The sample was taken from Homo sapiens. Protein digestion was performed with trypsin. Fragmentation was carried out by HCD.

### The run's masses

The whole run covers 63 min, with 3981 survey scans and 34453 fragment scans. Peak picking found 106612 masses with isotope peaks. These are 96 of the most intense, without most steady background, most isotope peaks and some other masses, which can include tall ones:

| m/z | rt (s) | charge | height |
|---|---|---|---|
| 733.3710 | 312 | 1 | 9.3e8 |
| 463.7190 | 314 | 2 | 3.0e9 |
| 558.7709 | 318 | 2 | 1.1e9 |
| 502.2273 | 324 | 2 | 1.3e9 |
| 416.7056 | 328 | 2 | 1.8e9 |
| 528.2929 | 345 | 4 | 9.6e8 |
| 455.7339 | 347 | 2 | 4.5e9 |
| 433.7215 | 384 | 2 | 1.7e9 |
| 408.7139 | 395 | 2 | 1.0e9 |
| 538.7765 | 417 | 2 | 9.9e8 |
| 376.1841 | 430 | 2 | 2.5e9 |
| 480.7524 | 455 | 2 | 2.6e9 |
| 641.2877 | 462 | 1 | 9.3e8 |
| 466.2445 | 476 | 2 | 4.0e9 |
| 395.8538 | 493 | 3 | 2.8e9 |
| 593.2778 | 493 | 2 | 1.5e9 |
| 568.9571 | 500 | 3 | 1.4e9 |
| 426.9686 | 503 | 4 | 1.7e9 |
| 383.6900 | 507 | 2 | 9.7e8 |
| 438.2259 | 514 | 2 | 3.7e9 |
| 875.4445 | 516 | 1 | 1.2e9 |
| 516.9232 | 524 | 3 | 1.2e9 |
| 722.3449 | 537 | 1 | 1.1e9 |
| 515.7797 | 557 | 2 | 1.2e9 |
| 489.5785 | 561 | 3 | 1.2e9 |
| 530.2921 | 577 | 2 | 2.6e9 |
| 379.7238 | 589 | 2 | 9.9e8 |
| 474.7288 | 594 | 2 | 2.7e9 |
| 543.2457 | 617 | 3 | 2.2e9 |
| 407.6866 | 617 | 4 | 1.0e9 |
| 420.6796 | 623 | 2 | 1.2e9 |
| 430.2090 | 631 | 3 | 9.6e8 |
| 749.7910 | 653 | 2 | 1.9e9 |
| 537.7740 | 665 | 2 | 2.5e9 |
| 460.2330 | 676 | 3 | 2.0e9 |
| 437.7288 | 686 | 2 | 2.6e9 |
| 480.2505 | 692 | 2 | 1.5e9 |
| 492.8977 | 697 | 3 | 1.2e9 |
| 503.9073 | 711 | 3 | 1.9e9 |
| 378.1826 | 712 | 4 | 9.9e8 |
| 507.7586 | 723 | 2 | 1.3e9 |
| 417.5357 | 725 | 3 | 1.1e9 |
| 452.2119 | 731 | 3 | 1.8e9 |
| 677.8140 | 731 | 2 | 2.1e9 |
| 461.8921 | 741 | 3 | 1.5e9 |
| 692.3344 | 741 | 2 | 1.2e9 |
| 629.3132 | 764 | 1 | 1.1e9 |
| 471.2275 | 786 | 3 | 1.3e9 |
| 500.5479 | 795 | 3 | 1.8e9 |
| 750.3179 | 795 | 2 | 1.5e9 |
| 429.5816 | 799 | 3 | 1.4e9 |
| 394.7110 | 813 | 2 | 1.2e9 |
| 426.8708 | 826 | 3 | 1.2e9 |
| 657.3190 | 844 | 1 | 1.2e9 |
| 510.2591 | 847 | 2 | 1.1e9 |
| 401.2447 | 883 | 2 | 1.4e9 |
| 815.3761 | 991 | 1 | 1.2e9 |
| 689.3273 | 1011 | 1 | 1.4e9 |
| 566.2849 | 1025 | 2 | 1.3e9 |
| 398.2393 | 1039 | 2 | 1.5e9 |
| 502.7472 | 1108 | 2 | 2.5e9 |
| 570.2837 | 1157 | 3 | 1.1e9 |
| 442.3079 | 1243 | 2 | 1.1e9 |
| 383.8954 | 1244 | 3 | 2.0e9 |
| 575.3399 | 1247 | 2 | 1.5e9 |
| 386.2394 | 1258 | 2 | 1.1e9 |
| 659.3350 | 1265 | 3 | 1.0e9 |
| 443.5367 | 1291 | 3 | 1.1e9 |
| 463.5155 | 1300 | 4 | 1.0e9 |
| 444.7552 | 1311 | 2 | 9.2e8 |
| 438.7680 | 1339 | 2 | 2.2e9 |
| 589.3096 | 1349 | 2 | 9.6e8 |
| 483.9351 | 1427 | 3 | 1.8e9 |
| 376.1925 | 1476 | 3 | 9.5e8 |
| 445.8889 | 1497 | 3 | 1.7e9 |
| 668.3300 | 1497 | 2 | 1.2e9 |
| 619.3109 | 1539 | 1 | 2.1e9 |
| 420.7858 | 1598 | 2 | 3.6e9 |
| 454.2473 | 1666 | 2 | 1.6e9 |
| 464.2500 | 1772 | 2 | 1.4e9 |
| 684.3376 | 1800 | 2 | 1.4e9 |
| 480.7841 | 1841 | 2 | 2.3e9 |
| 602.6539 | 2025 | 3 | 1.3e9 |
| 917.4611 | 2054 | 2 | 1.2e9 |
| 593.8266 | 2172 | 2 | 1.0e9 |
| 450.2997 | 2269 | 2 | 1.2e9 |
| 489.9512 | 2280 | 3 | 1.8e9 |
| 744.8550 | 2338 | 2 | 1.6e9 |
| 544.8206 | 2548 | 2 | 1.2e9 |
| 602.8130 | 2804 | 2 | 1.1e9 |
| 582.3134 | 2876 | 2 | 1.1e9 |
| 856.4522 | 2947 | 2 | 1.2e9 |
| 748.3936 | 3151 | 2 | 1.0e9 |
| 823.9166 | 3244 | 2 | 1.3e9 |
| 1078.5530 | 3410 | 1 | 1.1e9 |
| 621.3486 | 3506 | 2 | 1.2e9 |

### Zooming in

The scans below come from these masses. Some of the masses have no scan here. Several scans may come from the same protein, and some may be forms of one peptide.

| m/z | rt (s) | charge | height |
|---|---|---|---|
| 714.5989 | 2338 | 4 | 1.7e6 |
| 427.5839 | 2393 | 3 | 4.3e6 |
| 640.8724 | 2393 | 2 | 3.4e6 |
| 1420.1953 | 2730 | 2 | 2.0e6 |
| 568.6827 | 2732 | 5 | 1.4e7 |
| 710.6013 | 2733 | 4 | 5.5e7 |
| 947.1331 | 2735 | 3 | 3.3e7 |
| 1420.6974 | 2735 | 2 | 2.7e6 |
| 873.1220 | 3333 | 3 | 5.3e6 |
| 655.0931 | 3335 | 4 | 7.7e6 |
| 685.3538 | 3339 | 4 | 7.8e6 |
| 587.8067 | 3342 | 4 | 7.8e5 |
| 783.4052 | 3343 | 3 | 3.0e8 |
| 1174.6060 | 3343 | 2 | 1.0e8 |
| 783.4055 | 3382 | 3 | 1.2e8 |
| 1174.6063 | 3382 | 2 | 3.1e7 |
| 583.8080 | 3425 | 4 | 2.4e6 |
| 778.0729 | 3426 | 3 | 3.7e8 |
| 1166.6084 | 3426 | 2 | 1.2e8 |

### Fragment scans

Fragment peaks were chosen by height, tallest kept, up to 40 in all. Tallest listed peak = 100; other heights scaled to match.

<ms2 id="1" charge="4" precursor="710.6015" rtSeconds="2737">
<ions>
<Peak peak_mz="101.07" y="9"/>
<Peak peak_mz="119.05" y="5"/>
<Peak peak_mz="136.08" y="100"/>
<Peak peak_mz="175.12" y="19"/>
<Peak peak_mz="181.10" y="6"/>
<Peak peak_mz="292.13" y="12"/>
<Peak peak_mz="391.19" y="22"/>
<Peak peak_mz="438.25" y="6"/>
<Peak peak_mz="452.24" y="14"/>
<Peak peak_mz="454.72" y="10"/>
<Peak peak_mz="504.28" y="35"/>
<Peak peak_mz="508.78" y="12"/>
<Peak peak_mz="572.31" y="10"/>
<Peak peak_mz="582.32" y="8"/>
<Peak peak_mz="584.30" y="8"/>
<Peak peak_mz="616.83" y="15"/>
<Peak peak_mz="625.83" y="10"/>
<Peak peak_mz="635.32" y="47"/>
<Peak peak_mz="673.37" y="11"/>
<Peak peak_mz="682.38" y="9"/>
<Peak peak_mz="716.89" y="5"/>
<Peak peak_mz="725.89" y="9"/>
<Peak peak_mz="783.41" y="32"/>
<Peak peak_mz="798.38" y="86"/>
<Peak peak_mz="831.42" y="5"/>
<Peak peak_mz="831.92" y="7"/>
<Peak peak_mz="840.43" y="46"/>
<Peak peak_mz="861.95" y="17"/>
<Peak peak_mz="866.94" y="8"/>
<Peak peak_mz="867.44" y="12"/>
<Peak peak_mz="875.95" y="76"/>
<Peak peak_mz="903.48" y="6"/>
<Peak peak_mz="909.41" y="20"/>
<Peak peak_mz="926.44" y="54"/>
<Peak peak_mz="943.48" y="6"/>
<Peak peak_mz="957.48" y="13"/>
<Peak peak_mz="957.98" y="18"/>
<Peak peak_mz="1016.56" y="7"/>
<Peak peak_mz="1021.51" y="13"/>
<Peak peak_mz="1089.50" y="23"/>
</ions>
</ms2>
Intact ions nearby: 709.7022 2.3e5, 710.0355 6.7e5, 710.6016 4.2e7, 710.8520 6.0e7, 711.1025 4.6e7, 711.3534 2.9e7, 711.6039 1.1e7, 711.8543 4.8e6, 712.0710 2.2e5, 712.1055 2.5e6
Top candidate: KRSEAPPHIFSISDNAYQYMLTDR
Match probability: 0.99
Source protein: Myosin-6 (MYH6, P13533) (or a close relative)
Interpreted peaks: 175.12 y1; 391.19 y3; 504.28 y4; 635.32 y5; 798.38 y6; 926.44 y7; 1089.50 y8; 572.31 b5; 903.48 b8; 452.24 b8(2+); 1016.56 b9; 508.78 b9(2+); 582.32 b10(2+); 625.83 b11(2+); 682.38 b12(2+); 725.89 b13(2+); 783.41 b14(2+); 840.43 b15(2+); 875.95 b16(2+); 584.30 b16(3+); 957.48 b17(2+); 1021.51 b18(2+); 909.41 y7-NH3; 454.72 y7-H2O(2+); 616.83 b11-H2O(2+); 673.37 b12-H2O(2+); 716.89 b13-H2O(2+); 831.42 b15-H2O(2+); 831.92 b15-NH3(2+); 866.94 b16-H2O(2+); 867.44 b16-NH3(2+); 292.13 int(YQ); 101.07 Imm-Q; 136.08 Imm-Y; 957.98 b17(2+) M+1

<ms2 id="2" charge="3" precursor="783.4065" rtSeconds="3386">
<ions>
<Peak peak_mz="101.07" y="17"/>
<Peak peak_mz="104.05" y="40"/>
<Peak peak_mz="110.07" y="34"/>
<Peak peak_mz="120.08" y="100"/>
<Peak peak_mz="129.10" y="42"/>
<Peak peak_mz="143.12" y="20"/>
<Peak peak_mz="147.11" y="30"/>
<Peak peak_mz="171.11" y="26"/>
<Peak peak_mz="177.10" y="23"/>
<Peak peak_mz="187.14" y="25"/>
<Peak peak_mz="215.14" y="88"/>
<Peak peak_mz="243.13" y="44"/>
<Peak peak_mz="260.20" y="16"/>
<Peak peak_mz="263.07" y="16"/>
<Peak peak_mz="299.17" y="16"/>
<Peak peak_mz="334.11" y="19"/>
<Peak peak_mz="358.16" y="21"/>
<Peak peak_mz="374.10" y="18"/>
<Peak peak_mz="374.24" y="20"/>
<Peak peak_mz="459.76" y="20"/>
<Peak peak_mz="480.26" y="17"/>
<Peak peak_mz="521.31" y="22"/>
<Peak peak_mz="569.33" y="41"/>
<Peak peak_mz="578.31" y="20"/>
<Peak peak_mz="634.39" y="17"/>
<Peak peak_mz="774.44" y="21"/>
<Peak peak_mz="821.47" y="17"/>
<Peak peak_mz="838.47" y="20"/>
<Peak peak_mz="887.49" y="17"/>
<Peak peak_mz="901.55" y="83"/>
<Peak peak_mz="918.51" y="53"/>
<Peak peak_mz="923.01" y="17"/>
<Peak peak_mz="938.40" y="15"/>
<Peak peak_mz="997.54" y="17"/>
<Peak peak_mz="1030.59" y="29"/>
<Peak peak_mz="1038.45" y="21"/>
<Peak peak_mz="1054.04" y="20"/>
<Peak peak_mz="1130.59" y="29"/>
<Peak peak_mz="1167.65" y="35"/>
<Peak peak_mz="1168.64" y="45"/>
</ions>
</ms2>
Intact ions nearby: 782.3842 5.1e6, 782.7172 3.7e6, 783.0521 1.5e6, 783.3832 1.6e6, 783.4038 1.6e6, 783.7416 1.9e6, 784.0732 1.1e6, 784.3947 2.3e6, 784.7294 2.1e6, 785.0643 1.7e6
Top candidate: IEDMAM[+15.9949]LTFLHEPAVLFNLK
Match probability: 0.60
Competing matches: IEDM[+15.9949]AMLTFLHEPAVLFNLK, probability 0.35
Source protein: Myosin-6 (MYH6, P13533)
Interpreted peaks, assuming the first: 147.11 y1; 260.20 y2; 374.24 y3; 521.31 y4; 634.39 y5; 901.55 y8; 1030.59 y9; 1167.65 y10; 821.47 y14(2+); 243.13 b2; 358.16 b3; 129.10 y1-H2O; 215.14 a2; 143.12 int(AV-CO); 171.11 int(AV); 104.05 Imm-M; 110.07 Imm-H; 120.08 Imm-F

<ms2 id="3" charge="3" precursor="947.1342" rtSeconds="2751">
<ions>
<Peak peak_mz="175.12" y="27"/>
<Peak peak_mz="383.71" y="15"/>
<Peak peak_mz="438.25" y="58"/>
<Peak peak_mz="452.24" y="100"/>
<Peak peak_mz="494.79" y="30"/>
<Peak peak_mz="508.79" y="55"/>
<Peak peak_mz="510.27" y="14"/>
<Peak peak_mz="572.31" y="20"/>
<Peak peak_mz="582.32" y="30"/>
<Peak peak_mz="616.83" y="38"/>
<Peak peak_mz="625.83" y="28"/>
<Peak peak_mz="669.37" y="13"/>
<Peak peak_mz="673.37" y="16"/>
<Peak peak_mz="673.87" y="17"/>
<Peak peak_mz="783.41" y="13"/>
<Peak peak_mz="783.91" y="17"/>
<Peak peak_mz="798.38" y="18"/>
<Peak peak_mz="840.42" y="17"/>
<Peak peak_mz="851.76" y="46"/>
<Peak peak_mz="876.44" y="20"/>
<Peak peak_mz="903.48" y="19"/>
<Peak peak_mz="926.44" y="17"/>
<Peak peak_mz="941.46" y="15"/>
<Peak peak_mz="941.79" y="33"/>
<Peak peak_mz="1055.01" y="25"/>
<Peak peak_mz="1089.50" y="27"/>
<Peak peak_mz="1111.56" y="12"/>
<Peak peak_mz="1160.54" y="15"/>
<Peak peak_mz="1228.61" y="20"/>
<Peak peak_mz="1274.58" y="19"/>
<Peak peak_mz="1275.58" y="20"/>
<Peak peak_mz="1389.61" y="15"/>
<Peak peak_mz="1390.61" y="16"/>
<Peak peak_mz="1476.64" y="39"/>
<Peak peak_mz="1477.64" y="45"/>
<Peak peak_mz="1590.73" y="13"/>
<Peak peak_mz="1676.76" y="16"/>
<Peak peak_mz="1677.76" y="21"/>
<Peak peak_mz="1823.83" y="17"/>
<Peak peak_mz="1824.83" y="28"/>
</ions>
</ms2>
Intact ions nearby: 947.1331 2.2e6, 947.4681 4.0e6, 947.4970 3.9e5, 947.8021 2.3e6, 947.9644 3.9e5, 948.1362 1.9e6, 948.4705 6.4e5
The same neutral mass as scan 1, in a different charge state and at about the same time. The peaks in common include scan 1's b10(2+), b11(2+), b14(2+), b15(2+), y1, y6, y7 and y8.
Top candidate: KRSEAPPHIFSISDNAYQYMLTDR
Match probability: 0.99
Source protein: Myosin-6 (MYH6, P13533) (or a close relative)
Interpreted peaks: 175.12 y1; 798.38 y6; 926.44 y7; 1089.50 y8; 1160.54 y9; 1274.58 y10; 1389.61 y11; 1476.64 y12; 1676.76 y14; 1823.83 y15; 572.31 b5; 669.37 b6; 383.71 b7(2+); 903.48 b8; 452.24 b8(2+); 508.79 b9(2+); 582.32 b10(2+); 625.83 b11(2+); 783.41 b14(2+); 840.42 b15(2+); 616.83 b11-H2O(2+); 673.37 b12-H2O(2+); 941.46 precursor-NH3(3+); 673.87 b12-H2O(2+) M+1; 783.91 b14(2+) M+1; 941.79 precursor-NH3(3+) M+1; 1275.58 y10 M+1; 1390.61 y11 M+1; 1477.64 y12 M+1; 1677.76 y14 M+1; 1824.83 y15 M+1

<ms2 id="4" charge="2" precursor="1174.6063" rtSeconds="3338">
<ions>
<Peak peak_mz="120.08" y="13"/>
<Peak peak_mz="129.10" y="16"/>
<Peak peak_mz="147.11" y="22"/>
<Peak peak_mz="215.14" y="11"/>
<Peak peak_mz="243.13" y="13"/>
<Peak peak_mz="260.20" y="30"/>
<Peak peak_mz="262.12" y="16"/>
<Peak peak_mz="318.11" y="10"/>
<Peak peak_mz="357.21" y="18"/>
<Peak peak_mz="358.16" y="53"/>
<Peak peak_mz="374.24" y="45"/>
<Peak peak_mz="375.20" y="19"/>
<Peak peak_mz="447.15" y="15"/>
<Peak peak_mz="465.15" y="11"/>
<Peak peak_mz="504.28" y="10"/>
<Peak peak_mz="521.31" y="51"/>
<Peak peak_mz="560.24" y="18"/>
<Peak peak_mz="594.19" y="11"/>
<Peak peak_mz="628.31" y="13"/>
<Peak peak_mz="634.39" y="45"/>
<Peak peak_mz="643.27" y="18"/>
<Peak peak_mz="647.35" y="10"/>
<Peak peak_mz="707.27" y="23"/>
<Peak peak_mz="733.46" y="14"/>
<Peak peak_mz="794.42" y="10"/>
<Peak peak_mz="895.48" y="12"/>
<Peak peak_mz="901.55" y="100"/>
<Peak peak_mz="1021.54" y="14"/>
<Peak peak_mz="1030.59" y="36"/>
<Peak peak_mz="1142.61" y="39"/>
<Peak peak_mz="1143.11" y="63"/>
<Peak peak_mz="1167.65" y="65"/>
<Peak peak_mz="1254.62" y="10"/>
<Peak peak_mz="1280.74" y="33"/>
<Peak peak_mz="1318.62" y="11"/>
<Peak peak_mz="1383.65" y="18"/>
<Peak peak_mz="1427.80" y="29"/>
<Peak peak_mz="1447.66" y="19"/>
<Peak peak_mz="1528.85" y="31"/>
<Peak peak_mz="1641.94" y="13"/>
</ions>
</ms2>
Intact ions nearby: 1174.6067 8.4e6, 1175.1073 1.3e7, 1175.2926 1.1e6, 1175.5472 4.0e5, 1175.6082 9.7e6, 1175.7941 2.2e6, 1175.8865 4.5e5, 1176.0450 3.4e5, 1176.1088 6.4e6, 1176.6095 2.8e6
Top candidate: IEDMAM[+15.9949]LTFLHEPAVLFNLK
Match probability: 0.95
Source protein: Myosin-6 (MYH6, P13533)
Interpreted peaks: 147.11 y1; 260.20 y2; 374.24 y3; 521.31 y4; 634.39 y5; 733.46 y6; 901.55 y8; 1030.59 y9; 1167.65 y10; 1280.74 y11; 1427.80 y12; 1528.85 y13; 1641.94 y14; 243.13 b2; 358.16 b3; 560.24 b5; 707.27 b6; 1318.62 b11; 1447.66 b12; 129.10 y1-H2O; 357.21 y3-NH3; 504.28 y4-NH3; 643.27 b6-CH4SO; 1254.62 b11-CH4SO; 1383.65 b12-CH4SO; 215.14 a2; 1142.61 precursor-CH4SO(2+); 262.12 int(FN); 318.11 int(DMA); 375.20 int(LFN); 447.15 int(EDMA); 465.15 int(DMAM[+15.9949]); 120.08 Imm-F; 1143.11 precursor-CH4SO(2+) M+1

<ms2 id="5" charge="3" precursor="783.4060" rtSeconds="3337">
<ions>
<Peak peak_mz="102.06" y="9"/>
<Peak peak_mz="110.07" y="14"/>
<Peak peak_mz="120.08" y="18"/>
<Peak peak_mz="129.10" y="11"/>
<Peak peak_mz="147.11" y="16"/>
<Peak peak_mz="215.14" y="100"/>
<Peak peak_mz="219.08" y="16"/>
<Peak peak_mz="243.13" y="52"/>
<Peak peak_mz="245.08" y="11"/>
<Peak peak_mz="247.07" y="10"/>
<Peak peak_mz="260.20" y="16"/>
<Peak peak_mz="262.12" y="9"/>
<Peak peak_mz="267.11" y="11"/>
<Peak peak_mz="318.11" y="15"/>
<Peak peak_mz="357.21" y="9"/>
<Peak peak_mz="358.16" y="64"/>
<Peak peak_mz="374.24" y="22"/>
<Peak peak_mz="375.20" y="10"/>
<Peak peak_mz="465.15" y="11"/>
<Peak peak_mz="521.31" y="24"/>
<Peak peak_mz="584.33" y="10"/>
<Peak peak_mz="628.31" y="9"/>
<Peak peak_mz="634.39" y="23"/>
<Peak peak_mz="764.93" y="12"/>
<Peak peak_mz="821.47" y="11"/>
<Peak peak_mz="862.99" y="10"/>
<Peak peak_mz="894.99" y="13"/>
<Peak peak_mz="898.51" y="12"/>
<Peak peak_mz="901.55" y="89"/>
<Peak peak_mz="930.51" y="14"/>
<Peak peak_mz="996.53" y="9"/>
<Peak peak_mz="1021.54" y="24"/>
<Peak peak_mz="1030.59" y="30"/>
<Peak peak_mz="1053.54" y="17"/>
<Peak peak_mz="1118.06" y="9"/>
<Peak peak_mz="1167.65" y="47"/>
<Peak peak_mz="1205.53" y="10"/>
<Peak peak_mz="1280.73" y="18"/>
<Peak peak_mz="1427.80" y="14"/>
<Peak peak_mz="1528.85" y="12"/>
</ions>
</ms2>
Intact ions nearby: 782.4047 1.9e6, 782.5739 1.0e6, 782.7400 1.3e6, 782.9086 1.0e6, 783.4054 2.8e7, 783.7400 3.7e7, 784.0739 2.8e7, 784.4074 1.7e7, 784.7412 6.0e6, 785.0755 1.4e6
Same neutral mass as scan 4, in a different charge state and at about the same time. Recurring here: scan 4's y4, y5, y8, y9, y10, y11, y12 and y13.
Top candidate: IEDMAM[+15.9949]LTFLHEPAVLFNLK
Match probability: 0.99
Source protein: Myosin-6 (MYH6, P13533)
Interpreted peaks: 147.11 y1; 260.20 y2; 374.24 y3; 521.31 y4; 634.39 y5; 901.55 y8; 1030.59 y9; 1167.65 y10; 584.33 y10(2+); 1280.73 y11; 1427.80 y12; 1528.85 y13; 764.93 y13(2+); 821.47 y14(2+); 894.99 y15(2+); 930.51 y16(2+); 1053.54 y18(2+); 1118.06 y19(2+); 243.13 b2; 358.16 b3; 129.10 y1-H2O; 357.21 y3-NH3; 862.99 y15-CH4SO(2+); 898.51 y16-CH4SO(2+); 1021.54 y18-CH4SO(2+); 215.14 a2; 219.08 int(AM[+15.9949]); 245.08 int(ED); 247.07 int(DM); 262.12 int(FN); 267.11 int(HE); 318.11 int(DMA); 375.20 int(LFN); 465.15 int(DMAM[+15.9949]); 102.06 Imm-E; 110.07 Imm-H; 120.08 Imm-F

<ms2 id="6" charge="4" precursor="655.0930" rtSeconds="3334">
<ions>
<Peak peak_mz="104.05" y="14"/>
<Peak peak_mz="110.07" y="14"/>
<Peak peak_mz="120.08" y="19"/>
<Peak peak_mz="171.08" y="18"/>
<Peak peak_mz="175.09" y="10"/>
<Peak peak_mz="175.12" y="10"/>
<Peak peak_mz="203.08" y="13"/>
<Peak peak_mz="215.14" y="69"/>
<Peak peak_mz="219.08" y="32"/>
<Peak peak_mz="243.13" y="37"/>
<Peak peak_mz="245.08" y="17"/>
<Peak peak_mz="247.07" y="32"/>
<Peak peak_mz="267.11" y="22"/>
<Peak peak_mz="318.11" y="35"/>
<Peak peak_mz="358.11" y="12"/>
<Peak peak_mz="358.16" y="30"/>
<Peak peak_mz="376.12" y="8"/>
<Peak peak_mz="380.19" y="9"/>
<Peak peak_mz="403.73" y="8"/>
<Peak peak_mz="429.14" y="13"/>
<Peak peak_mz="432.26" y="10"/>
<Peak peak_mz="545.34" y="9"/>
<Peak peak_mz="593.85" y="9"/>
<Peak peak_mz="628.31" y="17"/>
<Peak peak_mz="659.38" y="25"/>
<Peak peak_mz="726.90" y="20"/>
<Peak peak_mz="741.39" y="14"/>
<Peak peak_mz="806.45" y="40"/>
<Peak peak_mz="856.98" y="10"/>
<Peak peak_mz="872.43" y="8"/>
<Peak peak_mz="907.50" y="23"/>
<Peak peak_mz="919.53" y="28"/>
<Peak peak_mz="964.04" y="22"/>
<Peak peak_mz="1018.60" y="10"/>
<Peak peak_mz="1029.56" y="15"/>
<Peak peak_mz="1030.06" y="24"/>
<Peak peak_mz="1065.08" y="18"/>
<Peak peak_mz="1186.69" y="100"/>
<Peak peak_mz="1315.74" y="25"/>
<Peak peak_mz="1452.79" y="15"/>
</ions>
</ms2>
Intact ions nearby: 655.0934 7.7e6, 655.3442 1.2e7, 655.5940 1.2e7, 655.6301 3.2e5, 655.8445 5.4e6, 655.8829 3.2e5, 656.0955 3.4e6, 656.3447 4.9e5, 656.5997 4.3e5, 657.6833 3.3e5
Against scan 5, the neutral mass is about 269.15 Da heavier. The peaks in common include scan 5's b2 and b3. Shifted by that mass, divided by the ion's charge: that scan's y15(2+) to 1029.56 (y17(2+) here), y16(2+) to 1065.08 (y18(2+) here).
Top candidate: IEDMAMLTFLHEPAVLFNLKER
Match probability: 0.99
Source protein: Myosin-6 (MYH6, P13533)
Interpreted peaks: 175.12 y1; 432.26 y3; 545.34 y4; 659.38 y5; 806.45 y6; 403.73 y6(2+); 919.53 y7; 1018.60 y8; 1186.69 y10; 593.85 y10(2+); 1315.74 y11; 1452.79 y12; 726.90 y12(2+); 856.98 y14(2+); 907.50 y15(2+); 964.04 y16(2+); 1029.56 y17(2+); 1065.08 y18(2+); 243.13 b2; 358.16 b3; 215.14 a2; 175.09 int(MA-CO); 203.08 int(MA); 219.08 int(DM-CO); 245.08 int(ED); 247.07 int(DM); 267.11 int(HE); 318.11 int(DMA); 358.11 int(EDM-H2O); 376.12 int(EDM); 380.19 int(LHE); 104.05 Imm-M; 110.07 Imm-H; 120.08 Imm-F; 1030.06 y17(2+) M+1

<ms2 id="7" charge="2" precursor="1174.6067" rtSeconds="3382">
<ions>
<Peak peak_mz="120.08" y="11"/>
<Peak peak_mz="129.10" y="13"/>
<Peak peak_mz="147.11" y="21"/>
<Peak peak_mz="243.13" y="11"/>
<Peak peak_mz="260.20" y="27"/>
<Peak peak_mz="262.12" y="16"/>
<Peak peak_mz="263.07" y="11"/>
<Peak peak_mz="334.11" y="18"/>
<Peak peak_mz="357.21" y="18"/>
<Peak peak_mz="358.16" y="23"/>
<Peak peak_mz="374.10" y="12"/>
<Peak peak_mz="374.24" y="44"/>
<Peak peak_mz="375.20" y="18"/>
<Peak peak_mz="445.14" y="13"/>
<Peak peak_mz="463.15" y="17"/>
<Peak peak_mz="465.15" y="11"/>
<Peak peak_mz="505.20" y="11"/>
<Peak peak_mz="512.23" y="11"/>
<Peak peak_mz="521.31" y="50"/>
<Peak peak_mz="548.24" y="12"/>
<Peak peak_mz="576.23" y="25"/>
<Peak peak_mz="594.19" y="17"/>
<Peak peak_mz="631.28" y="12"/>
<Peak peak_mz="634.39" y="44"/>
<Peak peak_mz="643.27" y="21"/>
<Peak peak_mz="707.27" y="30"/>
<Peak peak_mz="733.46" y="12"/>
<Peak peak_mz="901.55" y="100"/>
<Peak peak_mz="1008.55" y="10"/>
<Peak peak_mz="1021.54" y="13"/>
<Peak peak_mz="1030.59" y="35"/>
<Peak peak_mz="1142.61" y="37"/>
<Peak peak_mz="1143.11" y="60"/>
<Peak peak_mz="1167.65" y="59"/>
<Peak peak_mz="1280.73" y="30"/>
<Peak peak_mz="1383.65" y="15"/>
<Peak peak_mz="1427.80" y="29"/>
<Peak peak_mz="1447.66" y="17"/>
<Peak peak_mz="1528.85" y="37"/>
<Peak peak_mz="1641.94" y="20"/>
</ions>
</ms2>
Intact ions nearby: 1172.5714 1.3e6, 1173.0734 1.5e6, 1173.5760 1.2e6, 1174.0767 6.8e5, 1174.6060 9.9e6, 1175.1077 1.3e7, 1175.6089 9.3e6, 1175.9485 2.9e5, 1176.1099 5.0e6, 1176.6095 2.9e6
The same precursor as scan 4. A modification may sit on another residue here, which would move the fragments between the two sites. The peaks in common include scan 4's y6, y8, y9, y10, y11, y12, y13 and y14.
Top candidate: IEDM[+15.9949]AMLTFLHEPAVLFNLK
Match probability: 0.99
Source protein: Myosin-6 (MYH6, P13533)
Interpreted peaks: 147.11 y1; 260.20 y2; 374.24 y3; 521.31 y4; 634.39 y5; 733.46 y6; 901.55 y8; 1030.59 y9; 1167.65 y10; 1280.73 y11; 1427.80 y12; 1528.85 y13; 1641.94 y14; 243.13 b2; 358.16 b3; 505.20 b4; 576.23 b5; 707.27 b6; 1447.66 b12; 129.10 y1-H2O; 357.21 y3-NH3; 512.23 b5-CH4SO; 643.27 b6-CH4SO; 548.24 a5; 1142.61 precursor-CH4SO(2+); 262.12 int(FN); 263.07 int(DM[+15.9949]); 334.11 int(DM[+15.9949]A); 375.20 int(LFN); 463.15 int(EDM[+15.9949]A); 465.15 int(DM[+15.9949]AM); 120.08 Imm-F; 1143.11 precursor-CH4SO(2+) M+1

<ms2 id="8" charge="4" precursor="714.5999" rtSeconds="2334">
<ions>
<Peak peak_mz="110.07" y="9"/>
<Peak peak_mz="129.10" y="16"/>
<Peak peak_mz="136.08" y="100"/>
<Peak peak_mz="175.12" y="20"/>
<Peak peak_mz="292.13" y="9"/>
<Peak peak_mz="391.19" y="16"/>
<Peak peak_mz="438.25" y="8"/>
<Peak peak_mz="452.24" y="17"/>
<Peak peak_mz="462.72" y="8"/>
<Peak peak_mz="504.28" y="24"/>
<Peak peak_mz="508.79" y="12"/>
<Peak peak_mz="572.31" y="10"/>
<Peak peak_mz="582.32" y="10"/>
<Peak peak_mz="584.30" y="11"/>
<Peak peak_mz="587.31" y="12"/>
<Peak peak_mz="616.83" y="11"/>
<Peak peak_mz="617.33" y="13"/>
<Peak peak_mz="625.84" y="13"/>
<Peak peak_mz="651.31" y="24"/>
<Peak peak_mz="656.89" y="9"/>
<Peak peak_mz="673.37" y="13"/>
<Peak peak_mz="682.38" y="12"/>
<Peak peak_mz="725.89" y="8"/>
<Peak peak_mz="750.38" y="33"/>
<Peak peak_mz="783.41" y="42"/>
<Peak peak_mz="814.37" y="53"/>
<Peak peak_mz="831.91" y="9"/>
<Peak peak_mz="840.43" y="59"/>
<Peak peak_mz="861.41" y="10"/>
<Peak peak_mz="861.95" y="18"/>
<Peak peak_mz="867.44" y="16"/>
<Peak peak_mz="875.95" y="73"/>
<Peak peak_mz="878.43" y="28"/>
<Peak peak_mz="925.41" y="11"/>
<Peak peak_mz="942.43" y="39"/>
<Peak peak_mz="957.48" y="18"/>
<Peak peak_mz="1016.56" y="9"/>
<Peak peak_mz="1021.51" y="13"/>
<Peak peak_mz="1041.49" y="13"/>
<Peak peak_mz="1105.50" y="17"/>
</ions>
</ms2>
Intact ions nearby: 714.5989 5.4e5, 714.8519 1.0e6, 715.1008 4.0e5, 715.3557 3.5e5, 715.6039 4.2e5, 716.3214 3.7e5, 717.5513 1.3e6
Against scan 3, this peptide measures about 15.99 Da heavier. The peaks in common include scan 3's b5, b8(2+), b9(2+), b10(2+), b11(2+), b14(2+), b15(2+) and y1. Moved by the same mass: that scan's y6 to 814.37, y7 to 942.43, y8 to 1105.50.
Top candidate: KRSEAPPHIFSISDNAYQYM[+15.9949]LTDR
Match probability: 0.99
Source protein: Myosin-6 (MYH6, P13533) (or a close relative)
Interpreted peaks: 175.12 y1; 391.19 y3; 504.28 y4; 651.31 y5; 814.37 y6; 942.43 y7; 1105.50 y8; 572.31 b5; 452.24 b8(2+); 1016.56 b9; 508.79 b9(2+); 582.32 b10(2+); 625.84 b11(2+); 682.38 b12(2+); 725.89 b13(2+); 783.41 b14(2+); 840.43 b15(2+); 875.95 b16(2+); 584.30 b16(3+); 957.48 b17(2+); 1021.51 b18(2+); 587.31 y5-CH4SO; 750.38 y6-CH4SO; 878.43 y7-CH4SO; 925.41 y7-NH3; 462.72 y7-H2O(2+); 1041.49 y8-CH4SO; 616.83 b11-H2O(2+); 673.37 b12-H2O(2+); 831.91 b15-NH3(2+); 867.44 b16-NH3(2+); 292.13 int(YQ); 110.07 Imm-H; 136.08 Imm-Y; 617.33 b11-H2O(2+) M+1

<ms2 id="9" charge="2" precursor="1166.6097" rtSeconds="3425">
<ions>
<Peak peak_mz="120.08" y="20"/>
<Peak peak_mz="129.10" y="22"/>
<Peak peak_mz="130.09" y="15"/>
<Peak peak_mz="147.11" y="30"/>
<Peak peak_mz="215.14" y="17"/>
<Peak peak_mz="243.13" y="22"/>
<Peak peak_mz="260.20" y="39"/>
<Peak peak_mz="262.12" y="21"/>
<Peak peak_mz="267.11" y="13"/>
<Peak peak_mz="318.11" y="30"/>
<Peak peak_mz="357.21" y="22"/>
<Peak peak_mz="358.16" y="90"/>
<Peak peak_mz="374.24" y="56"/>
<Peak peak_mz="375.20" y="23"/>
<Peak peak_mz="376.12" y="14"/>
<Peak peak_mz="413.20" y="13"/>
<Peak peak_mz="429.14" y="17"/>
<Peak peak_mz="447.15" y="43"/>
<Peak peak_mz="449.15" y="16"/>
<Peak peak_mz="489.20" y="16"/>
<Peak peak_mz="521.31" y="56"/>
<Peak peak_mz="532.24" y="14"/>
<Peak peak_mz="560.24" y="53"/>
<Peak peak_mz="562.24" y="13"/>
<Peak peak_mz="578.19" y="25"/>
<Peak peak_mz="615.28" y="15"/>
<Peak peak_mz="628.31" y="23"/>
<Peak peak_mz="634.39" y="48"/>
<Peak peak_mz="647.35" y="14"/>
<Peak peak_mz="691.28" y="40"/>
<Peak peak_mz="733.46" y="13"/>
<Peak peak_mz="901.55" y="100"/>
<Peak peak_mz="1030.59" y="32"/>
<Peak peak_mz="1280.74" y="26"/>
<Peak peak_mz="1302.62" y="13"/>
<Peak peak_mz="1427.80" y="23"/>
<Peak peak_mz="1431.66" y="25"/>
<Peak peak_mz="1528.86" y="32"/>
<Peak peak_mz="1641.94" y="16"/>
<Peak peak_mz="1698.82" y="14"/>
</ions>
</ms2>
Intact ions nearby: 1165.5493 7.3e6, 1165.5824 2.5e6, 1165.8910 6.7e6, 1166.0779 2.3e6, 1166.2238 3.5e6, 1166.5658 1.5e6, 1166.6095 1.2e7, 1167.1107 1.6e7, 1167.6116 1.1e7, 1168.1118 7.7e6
Relative to scan 5, this peptide measures about 15.99 Da lighter. Shared peaks include scan 5's y3, y4, y5, y8, y9, y11, y12 and y13.
Top candidate: IEDMAMLTFLHEPAVLFNLK
Match probability: 0.99
Source protein: Myosin-6 (MYH6, P13533)
Interpreted peaks: 147.11 y1; 260.20 y2; 374.24 y3; 521.31 y4; 634.39 y5; 733.46 y6; 901.55 y8; 1030.59 y9; 1280.74 y11; 1427.80 y12; 1528.86 y13; 1641.94 y14; 243.13 b2; 358.16 b3; 489.20 b4; 560.24 b5; 691.28 b6; 1302.62 b11; 1431.66 b12; 1698.82 b15; 129.10 y1-H2O; 130.09 y1-NH3; 357.21 y3-NH3; 215.14 a2; 532.24 a5; 262.12 int(FN); 267.11 int(HE); 318.11 int(DMA); 375.20 int(LFN); 376.12 int(EDM); 447.15 int(EDMA); 449.15 int(DMAM); 120.08 Imm-F

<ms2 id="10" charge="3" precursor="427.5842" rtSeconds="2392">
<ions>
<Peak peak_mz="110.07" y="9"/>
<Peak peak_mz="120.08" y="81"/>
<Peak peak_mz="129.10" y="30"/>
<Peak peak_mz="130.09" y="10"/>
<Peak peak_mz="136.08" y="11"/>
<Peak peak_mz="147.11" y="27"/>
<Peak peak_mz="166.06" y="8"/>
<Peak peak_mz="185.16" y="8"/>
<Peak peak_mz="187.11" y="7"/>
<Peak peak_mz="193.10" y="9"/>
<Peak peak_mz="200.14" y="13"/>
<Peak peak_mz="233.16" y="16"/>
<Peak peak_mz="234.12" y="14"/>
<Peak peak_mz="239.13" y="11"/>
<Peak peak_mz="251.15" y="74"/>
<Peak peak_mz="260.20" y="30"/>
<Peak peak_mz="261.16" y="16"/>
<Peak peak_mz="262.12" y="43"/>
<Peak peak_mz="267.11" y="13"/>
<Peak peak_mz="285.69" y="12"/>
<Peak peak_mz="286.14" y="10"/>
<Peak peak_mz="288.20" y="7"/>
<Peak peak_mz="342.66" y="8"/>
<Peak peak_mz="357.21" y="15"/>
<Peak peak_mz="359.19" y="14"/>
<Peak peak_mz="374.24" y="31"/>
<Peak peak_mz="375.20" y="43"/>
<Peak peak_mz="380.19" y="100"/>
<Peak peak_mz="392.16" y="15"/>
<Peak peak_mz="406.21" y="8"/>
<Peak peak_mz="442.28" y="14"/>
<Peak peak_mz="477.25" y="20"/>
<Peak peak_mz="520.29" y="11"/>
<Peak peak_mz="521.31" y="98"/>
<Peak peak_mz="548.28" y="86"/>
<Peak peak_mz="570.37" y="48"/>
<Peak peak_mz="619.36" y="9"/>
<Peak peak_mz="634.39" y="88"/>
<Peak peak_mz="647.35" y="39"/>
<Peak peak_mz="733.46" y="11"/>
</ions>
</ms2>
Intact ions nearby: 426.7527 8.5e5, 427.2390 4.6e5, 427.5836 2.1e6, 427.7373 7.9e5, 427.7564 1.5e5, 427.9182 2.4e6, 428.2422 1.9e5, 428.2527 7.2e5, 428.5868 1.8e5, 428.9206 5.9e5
Against scan 9, the neutral mass is about 1051.47 Da lighter. Recurring here: that scan's y1, y2, y3, y4, y5 and y6. Moved by the same mass: scan 9's b11 to 251.15 (b2 here), b12 to 380.19 (b3 here), b15 to 647.35 (b6 here).
Top candidate: LHEPAVLFNLK
Match probability: 0.99
Source protein: Myosin-6 (MYH6, P13533)
Interpreted peaks: 147.11 y1; 260.20 y2; 374.24 y3; 521.31 y4; 261.16 y4(2+); 634.39 y5; 733.46 y6; 251.15 b2; 380.19 b3; 477.25 b4; 239.13 b4(2+); 548.28 b5; 647.35 b6; 129.10 y1-H2O; 130.09 y1-NH3; 357.21 y3-NH3; 520.29 a5; 619.36 a6; 234.12 int(FN-CO); 262.12 int(FN); 267.11 int(HE); 375.20 int(LFN); 110.07 Imm-H; 120.08 Imm-F

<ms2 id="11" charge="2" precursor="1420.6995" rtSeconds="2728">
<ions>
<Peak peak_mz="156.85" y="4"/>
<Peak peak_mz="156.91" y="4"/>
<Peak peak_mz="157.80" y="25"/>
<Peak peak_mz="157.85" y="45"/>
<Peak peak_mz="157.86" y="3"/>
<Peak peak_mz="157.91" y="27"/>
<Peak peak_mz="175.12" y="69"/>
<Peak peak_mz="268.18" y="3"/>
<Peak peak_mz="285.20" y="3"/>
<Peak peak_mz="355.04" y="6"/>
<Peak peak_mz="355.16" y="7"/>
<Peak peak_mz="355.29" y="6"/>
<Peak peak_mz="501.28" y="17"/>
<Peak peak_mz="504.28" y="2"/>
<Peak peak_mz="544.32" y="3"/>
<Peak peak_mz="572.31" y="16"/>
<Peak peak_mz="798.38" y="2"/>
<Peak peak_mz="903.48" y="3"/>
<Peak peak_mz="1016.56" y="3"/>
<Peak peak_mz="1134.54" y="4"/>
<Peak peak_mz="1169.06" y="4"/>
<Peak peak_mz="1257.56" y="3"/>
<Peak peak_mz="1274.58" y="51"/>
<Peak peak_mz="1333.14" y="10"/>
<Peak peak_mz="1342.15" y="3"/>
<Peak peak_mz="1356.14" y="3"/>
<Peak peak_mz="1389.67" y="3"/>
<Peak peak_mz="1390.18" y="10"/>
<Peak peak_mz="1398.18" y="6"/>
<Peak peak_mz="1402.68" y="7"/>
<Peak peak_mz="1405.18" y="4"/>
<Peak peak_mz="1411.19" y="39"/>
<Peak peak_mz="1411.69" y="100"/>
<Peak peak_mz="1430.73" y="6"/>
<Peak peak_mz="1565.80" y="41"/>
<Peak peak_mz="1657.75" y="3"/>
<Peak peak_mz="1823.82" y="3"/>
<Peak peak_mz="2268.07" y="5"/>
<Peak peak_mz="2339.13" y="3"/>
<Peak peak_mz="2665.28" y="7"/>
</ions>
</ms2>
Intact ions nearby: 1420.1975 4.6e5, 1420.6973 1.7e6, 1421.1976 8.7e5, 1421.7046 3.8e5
Top candidate: KRSEAPPHIFSISDNAYQYMLTDR selected as M+1
Match probability: 0.90
Source protein: Myosin-6 (MYH6, P13533) (or a close relative)
Interpreted peaks: 175.12 y1; 504.28 y4; 798.38 y6; 1274.58 y10; 1823.82 y15; 2268.07 y19; 1134.54 y19(2+); 2339.13 y20; 1356.14 y23(2+); 285.20 b2; 501.28 b4; 572.31 b5; 903.48 b8; 1016.56 b9; 1565.80 b14; 2665.28 b23; 1333.14 b23(2+); 1257.56 y10-NH3; 268.18 b2-NH3; 544.32 a5; 1411.19 precursor-H2O(2+); 1411.69 precursor-NH3(2+)

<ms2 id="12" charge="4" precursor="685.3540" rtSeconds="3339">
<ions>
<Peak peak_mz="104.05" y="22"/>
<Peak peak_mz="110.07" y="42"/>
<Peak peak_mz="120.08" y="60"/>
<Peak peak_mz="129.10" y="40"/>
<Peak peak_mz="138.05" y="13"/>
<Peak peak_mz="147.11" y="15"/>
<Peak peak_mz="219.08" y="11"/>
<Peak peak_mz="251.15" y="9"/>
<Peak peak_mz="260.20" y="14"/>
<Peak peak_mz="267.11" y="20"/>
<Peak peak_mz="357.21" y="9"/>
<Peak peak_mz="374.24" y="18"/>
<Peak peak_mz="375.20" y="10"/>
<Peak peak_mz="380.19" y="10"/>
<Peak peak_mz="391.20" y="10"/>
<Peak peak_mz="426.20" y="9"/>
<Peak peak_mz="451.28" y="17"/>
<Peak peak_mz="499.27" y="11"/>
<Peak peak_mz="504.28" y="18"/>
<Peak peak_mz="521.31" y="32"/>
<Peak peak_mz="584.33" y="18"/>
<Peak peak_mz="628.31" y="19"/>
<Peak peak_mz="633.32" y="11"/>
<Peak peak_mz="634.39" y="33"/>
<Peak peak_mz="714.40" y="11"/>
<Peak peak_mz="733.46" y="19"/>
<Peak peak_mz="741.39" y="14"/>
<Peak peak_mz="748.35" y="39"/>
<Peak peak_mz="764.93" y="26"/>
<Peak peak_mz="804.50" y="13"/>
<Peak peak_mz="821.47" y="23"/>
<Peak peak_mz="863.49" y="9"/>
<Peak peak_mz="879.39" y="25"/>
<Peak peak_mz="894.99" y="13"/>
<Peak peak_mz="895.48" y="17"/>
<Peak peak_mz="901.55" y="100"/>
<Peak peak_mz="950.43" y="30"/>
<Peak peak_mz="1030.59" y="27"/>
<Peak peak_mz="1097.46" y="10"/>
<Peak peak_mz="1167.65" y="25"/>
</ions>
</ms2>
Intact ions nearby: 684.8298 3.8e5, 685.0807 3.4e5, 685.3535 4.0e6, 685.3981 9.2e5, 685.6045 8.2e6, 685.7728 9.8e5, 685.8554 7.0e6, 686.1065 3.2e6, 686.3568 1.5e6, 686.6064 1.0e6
Relative to scan 7, the neutral mass is about 390.19 Da heavier. Shared peaks include scan 7's y2, y3, y4, y5, y6, y8, y9 and y10. Moved by the same mass: that scan's b2 to 633.32 (b5 here), b3 to 748.35 (b6 here), b6 to 1097.46 (b9 here).
Top candidate: FDKIEDMAM[+15.9949]LTFLHEPAVLFNLK
Match probability: 0.99
Source protein: Myosin-6 (MYH6, P13533)
Interpreted peaks: 147.11 y1; 260.20 y2; 374.24 y3; 521.31 y4; 634.39 y5; 733.46 y6; 804.50 y7; 901.55 y8; 451.28 y8(2+); 1030.59 y9; 1167.65 y10; 584.33 y10(2+); 714.40 y12(2+); 764.93 y13(2+); 821.47 y14(2+); 894.99 y15(2+); 391.20 b3; 504.28 b4; 633.32 b5; 748.35 b6; 879.39 b7; 950.43 b8; 1097.46 b9; 129.10 y1-H2O; 357.21 y3-NH3; 219.08 int(AM[+15.9949]); 251.15 int(LH); 267.11 int(HE); 375.20 int(LFN); 380.19 int(LHE); 499.27 int(TFLH); 104.05 Imm-M; 110.07 Imm-H; 120.08 Imm-F; 895.48 y15(2+) M+1

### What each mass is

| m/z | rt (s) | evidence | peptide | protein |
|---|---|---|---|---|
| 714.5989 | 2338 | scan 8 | KRSEAPPHIFSISDNAYQYM[+15.9949]LTDR | MYH6 (or a close relative) |
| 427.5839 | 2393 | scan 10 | LHEPAVLFNLK | MYH6 |
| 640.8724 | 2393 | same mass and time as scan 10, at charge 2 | LHEPAVLFNLK | MYH6 |
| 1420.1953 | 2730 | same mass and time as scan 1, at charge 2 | KRSEAPPHIFSISDNAYQYMLTDR | MYH6 (or a close relative) |
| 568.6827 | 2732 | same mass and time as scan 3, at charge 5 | KRSEAPPHIFSISDNAYQYMLTDR | MYH6 (or a close relative) |
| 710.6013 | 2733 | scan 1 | KRSEAPPHIFSISDNAYQYMLTDR | MYH6 (or a close relative) |
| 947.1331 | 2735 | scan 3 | KRSEAPPHIFSISDNAYQYMLTDR | MYH6 (or a close relative) |
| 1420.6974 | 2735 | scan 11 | KRSEAPPHIFSISDNAYQYMLTDR selected as M+1 | MYH6 (or a close relative) |
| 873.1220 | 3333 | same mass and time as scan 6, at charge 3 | IEDMAMLTFLHEPAVLFNLKER | MYH6 |
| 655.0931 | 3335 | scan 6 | IEDMAMLTFLHEPAVLFNLKER | MYH6 |
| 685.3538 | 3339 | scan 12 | FDKIEDMAM[+15.9949]LTFLHEPAVLFNLK | MYH6 |
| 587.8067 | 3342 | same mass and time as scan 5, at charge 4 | IEDMAM[+15.9949]LTFLHEPAVLFNLK | MYH6 |
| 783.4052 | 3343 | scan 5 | IEDMAM[+15.9949]LTFLHEPAVLFNLK | MYH6 |
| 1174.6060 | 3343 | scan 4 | IEDMAM[+15.9949]LTFLHEPAVLFNLK | MYH6 |
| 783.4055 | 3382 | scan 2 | IEDMAM[+15.9949]LTFLHEPAVLFNLK (site uncertain) | MYH6 |
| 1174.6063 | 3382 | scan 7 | IEDM[+15.9949]AMLTFLHEPAVLFNLK | MYH6 |
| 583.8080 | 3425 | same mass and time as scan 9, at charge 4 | IEDMAMLTFLHEPAVLFNLK | MYH6 |
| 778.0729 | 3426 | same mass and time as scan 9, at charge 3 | IEDMAMLTFLHEPAVLFNLK | MYH6 |
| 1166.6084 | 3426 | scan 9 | IEDMAMLTFLHEPAVLFNLK | MYH6 |

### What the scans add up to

- Scans 1, 2, 3, 4, 5, 6, 7, 8, 9, 10, 11 and 12: 5 peptides of Myosin-6 (MYH6, P13533). These scans cover residues 84-108 and 146-169 of its 1939 residues. 1 of the peptides could also come from a close relative.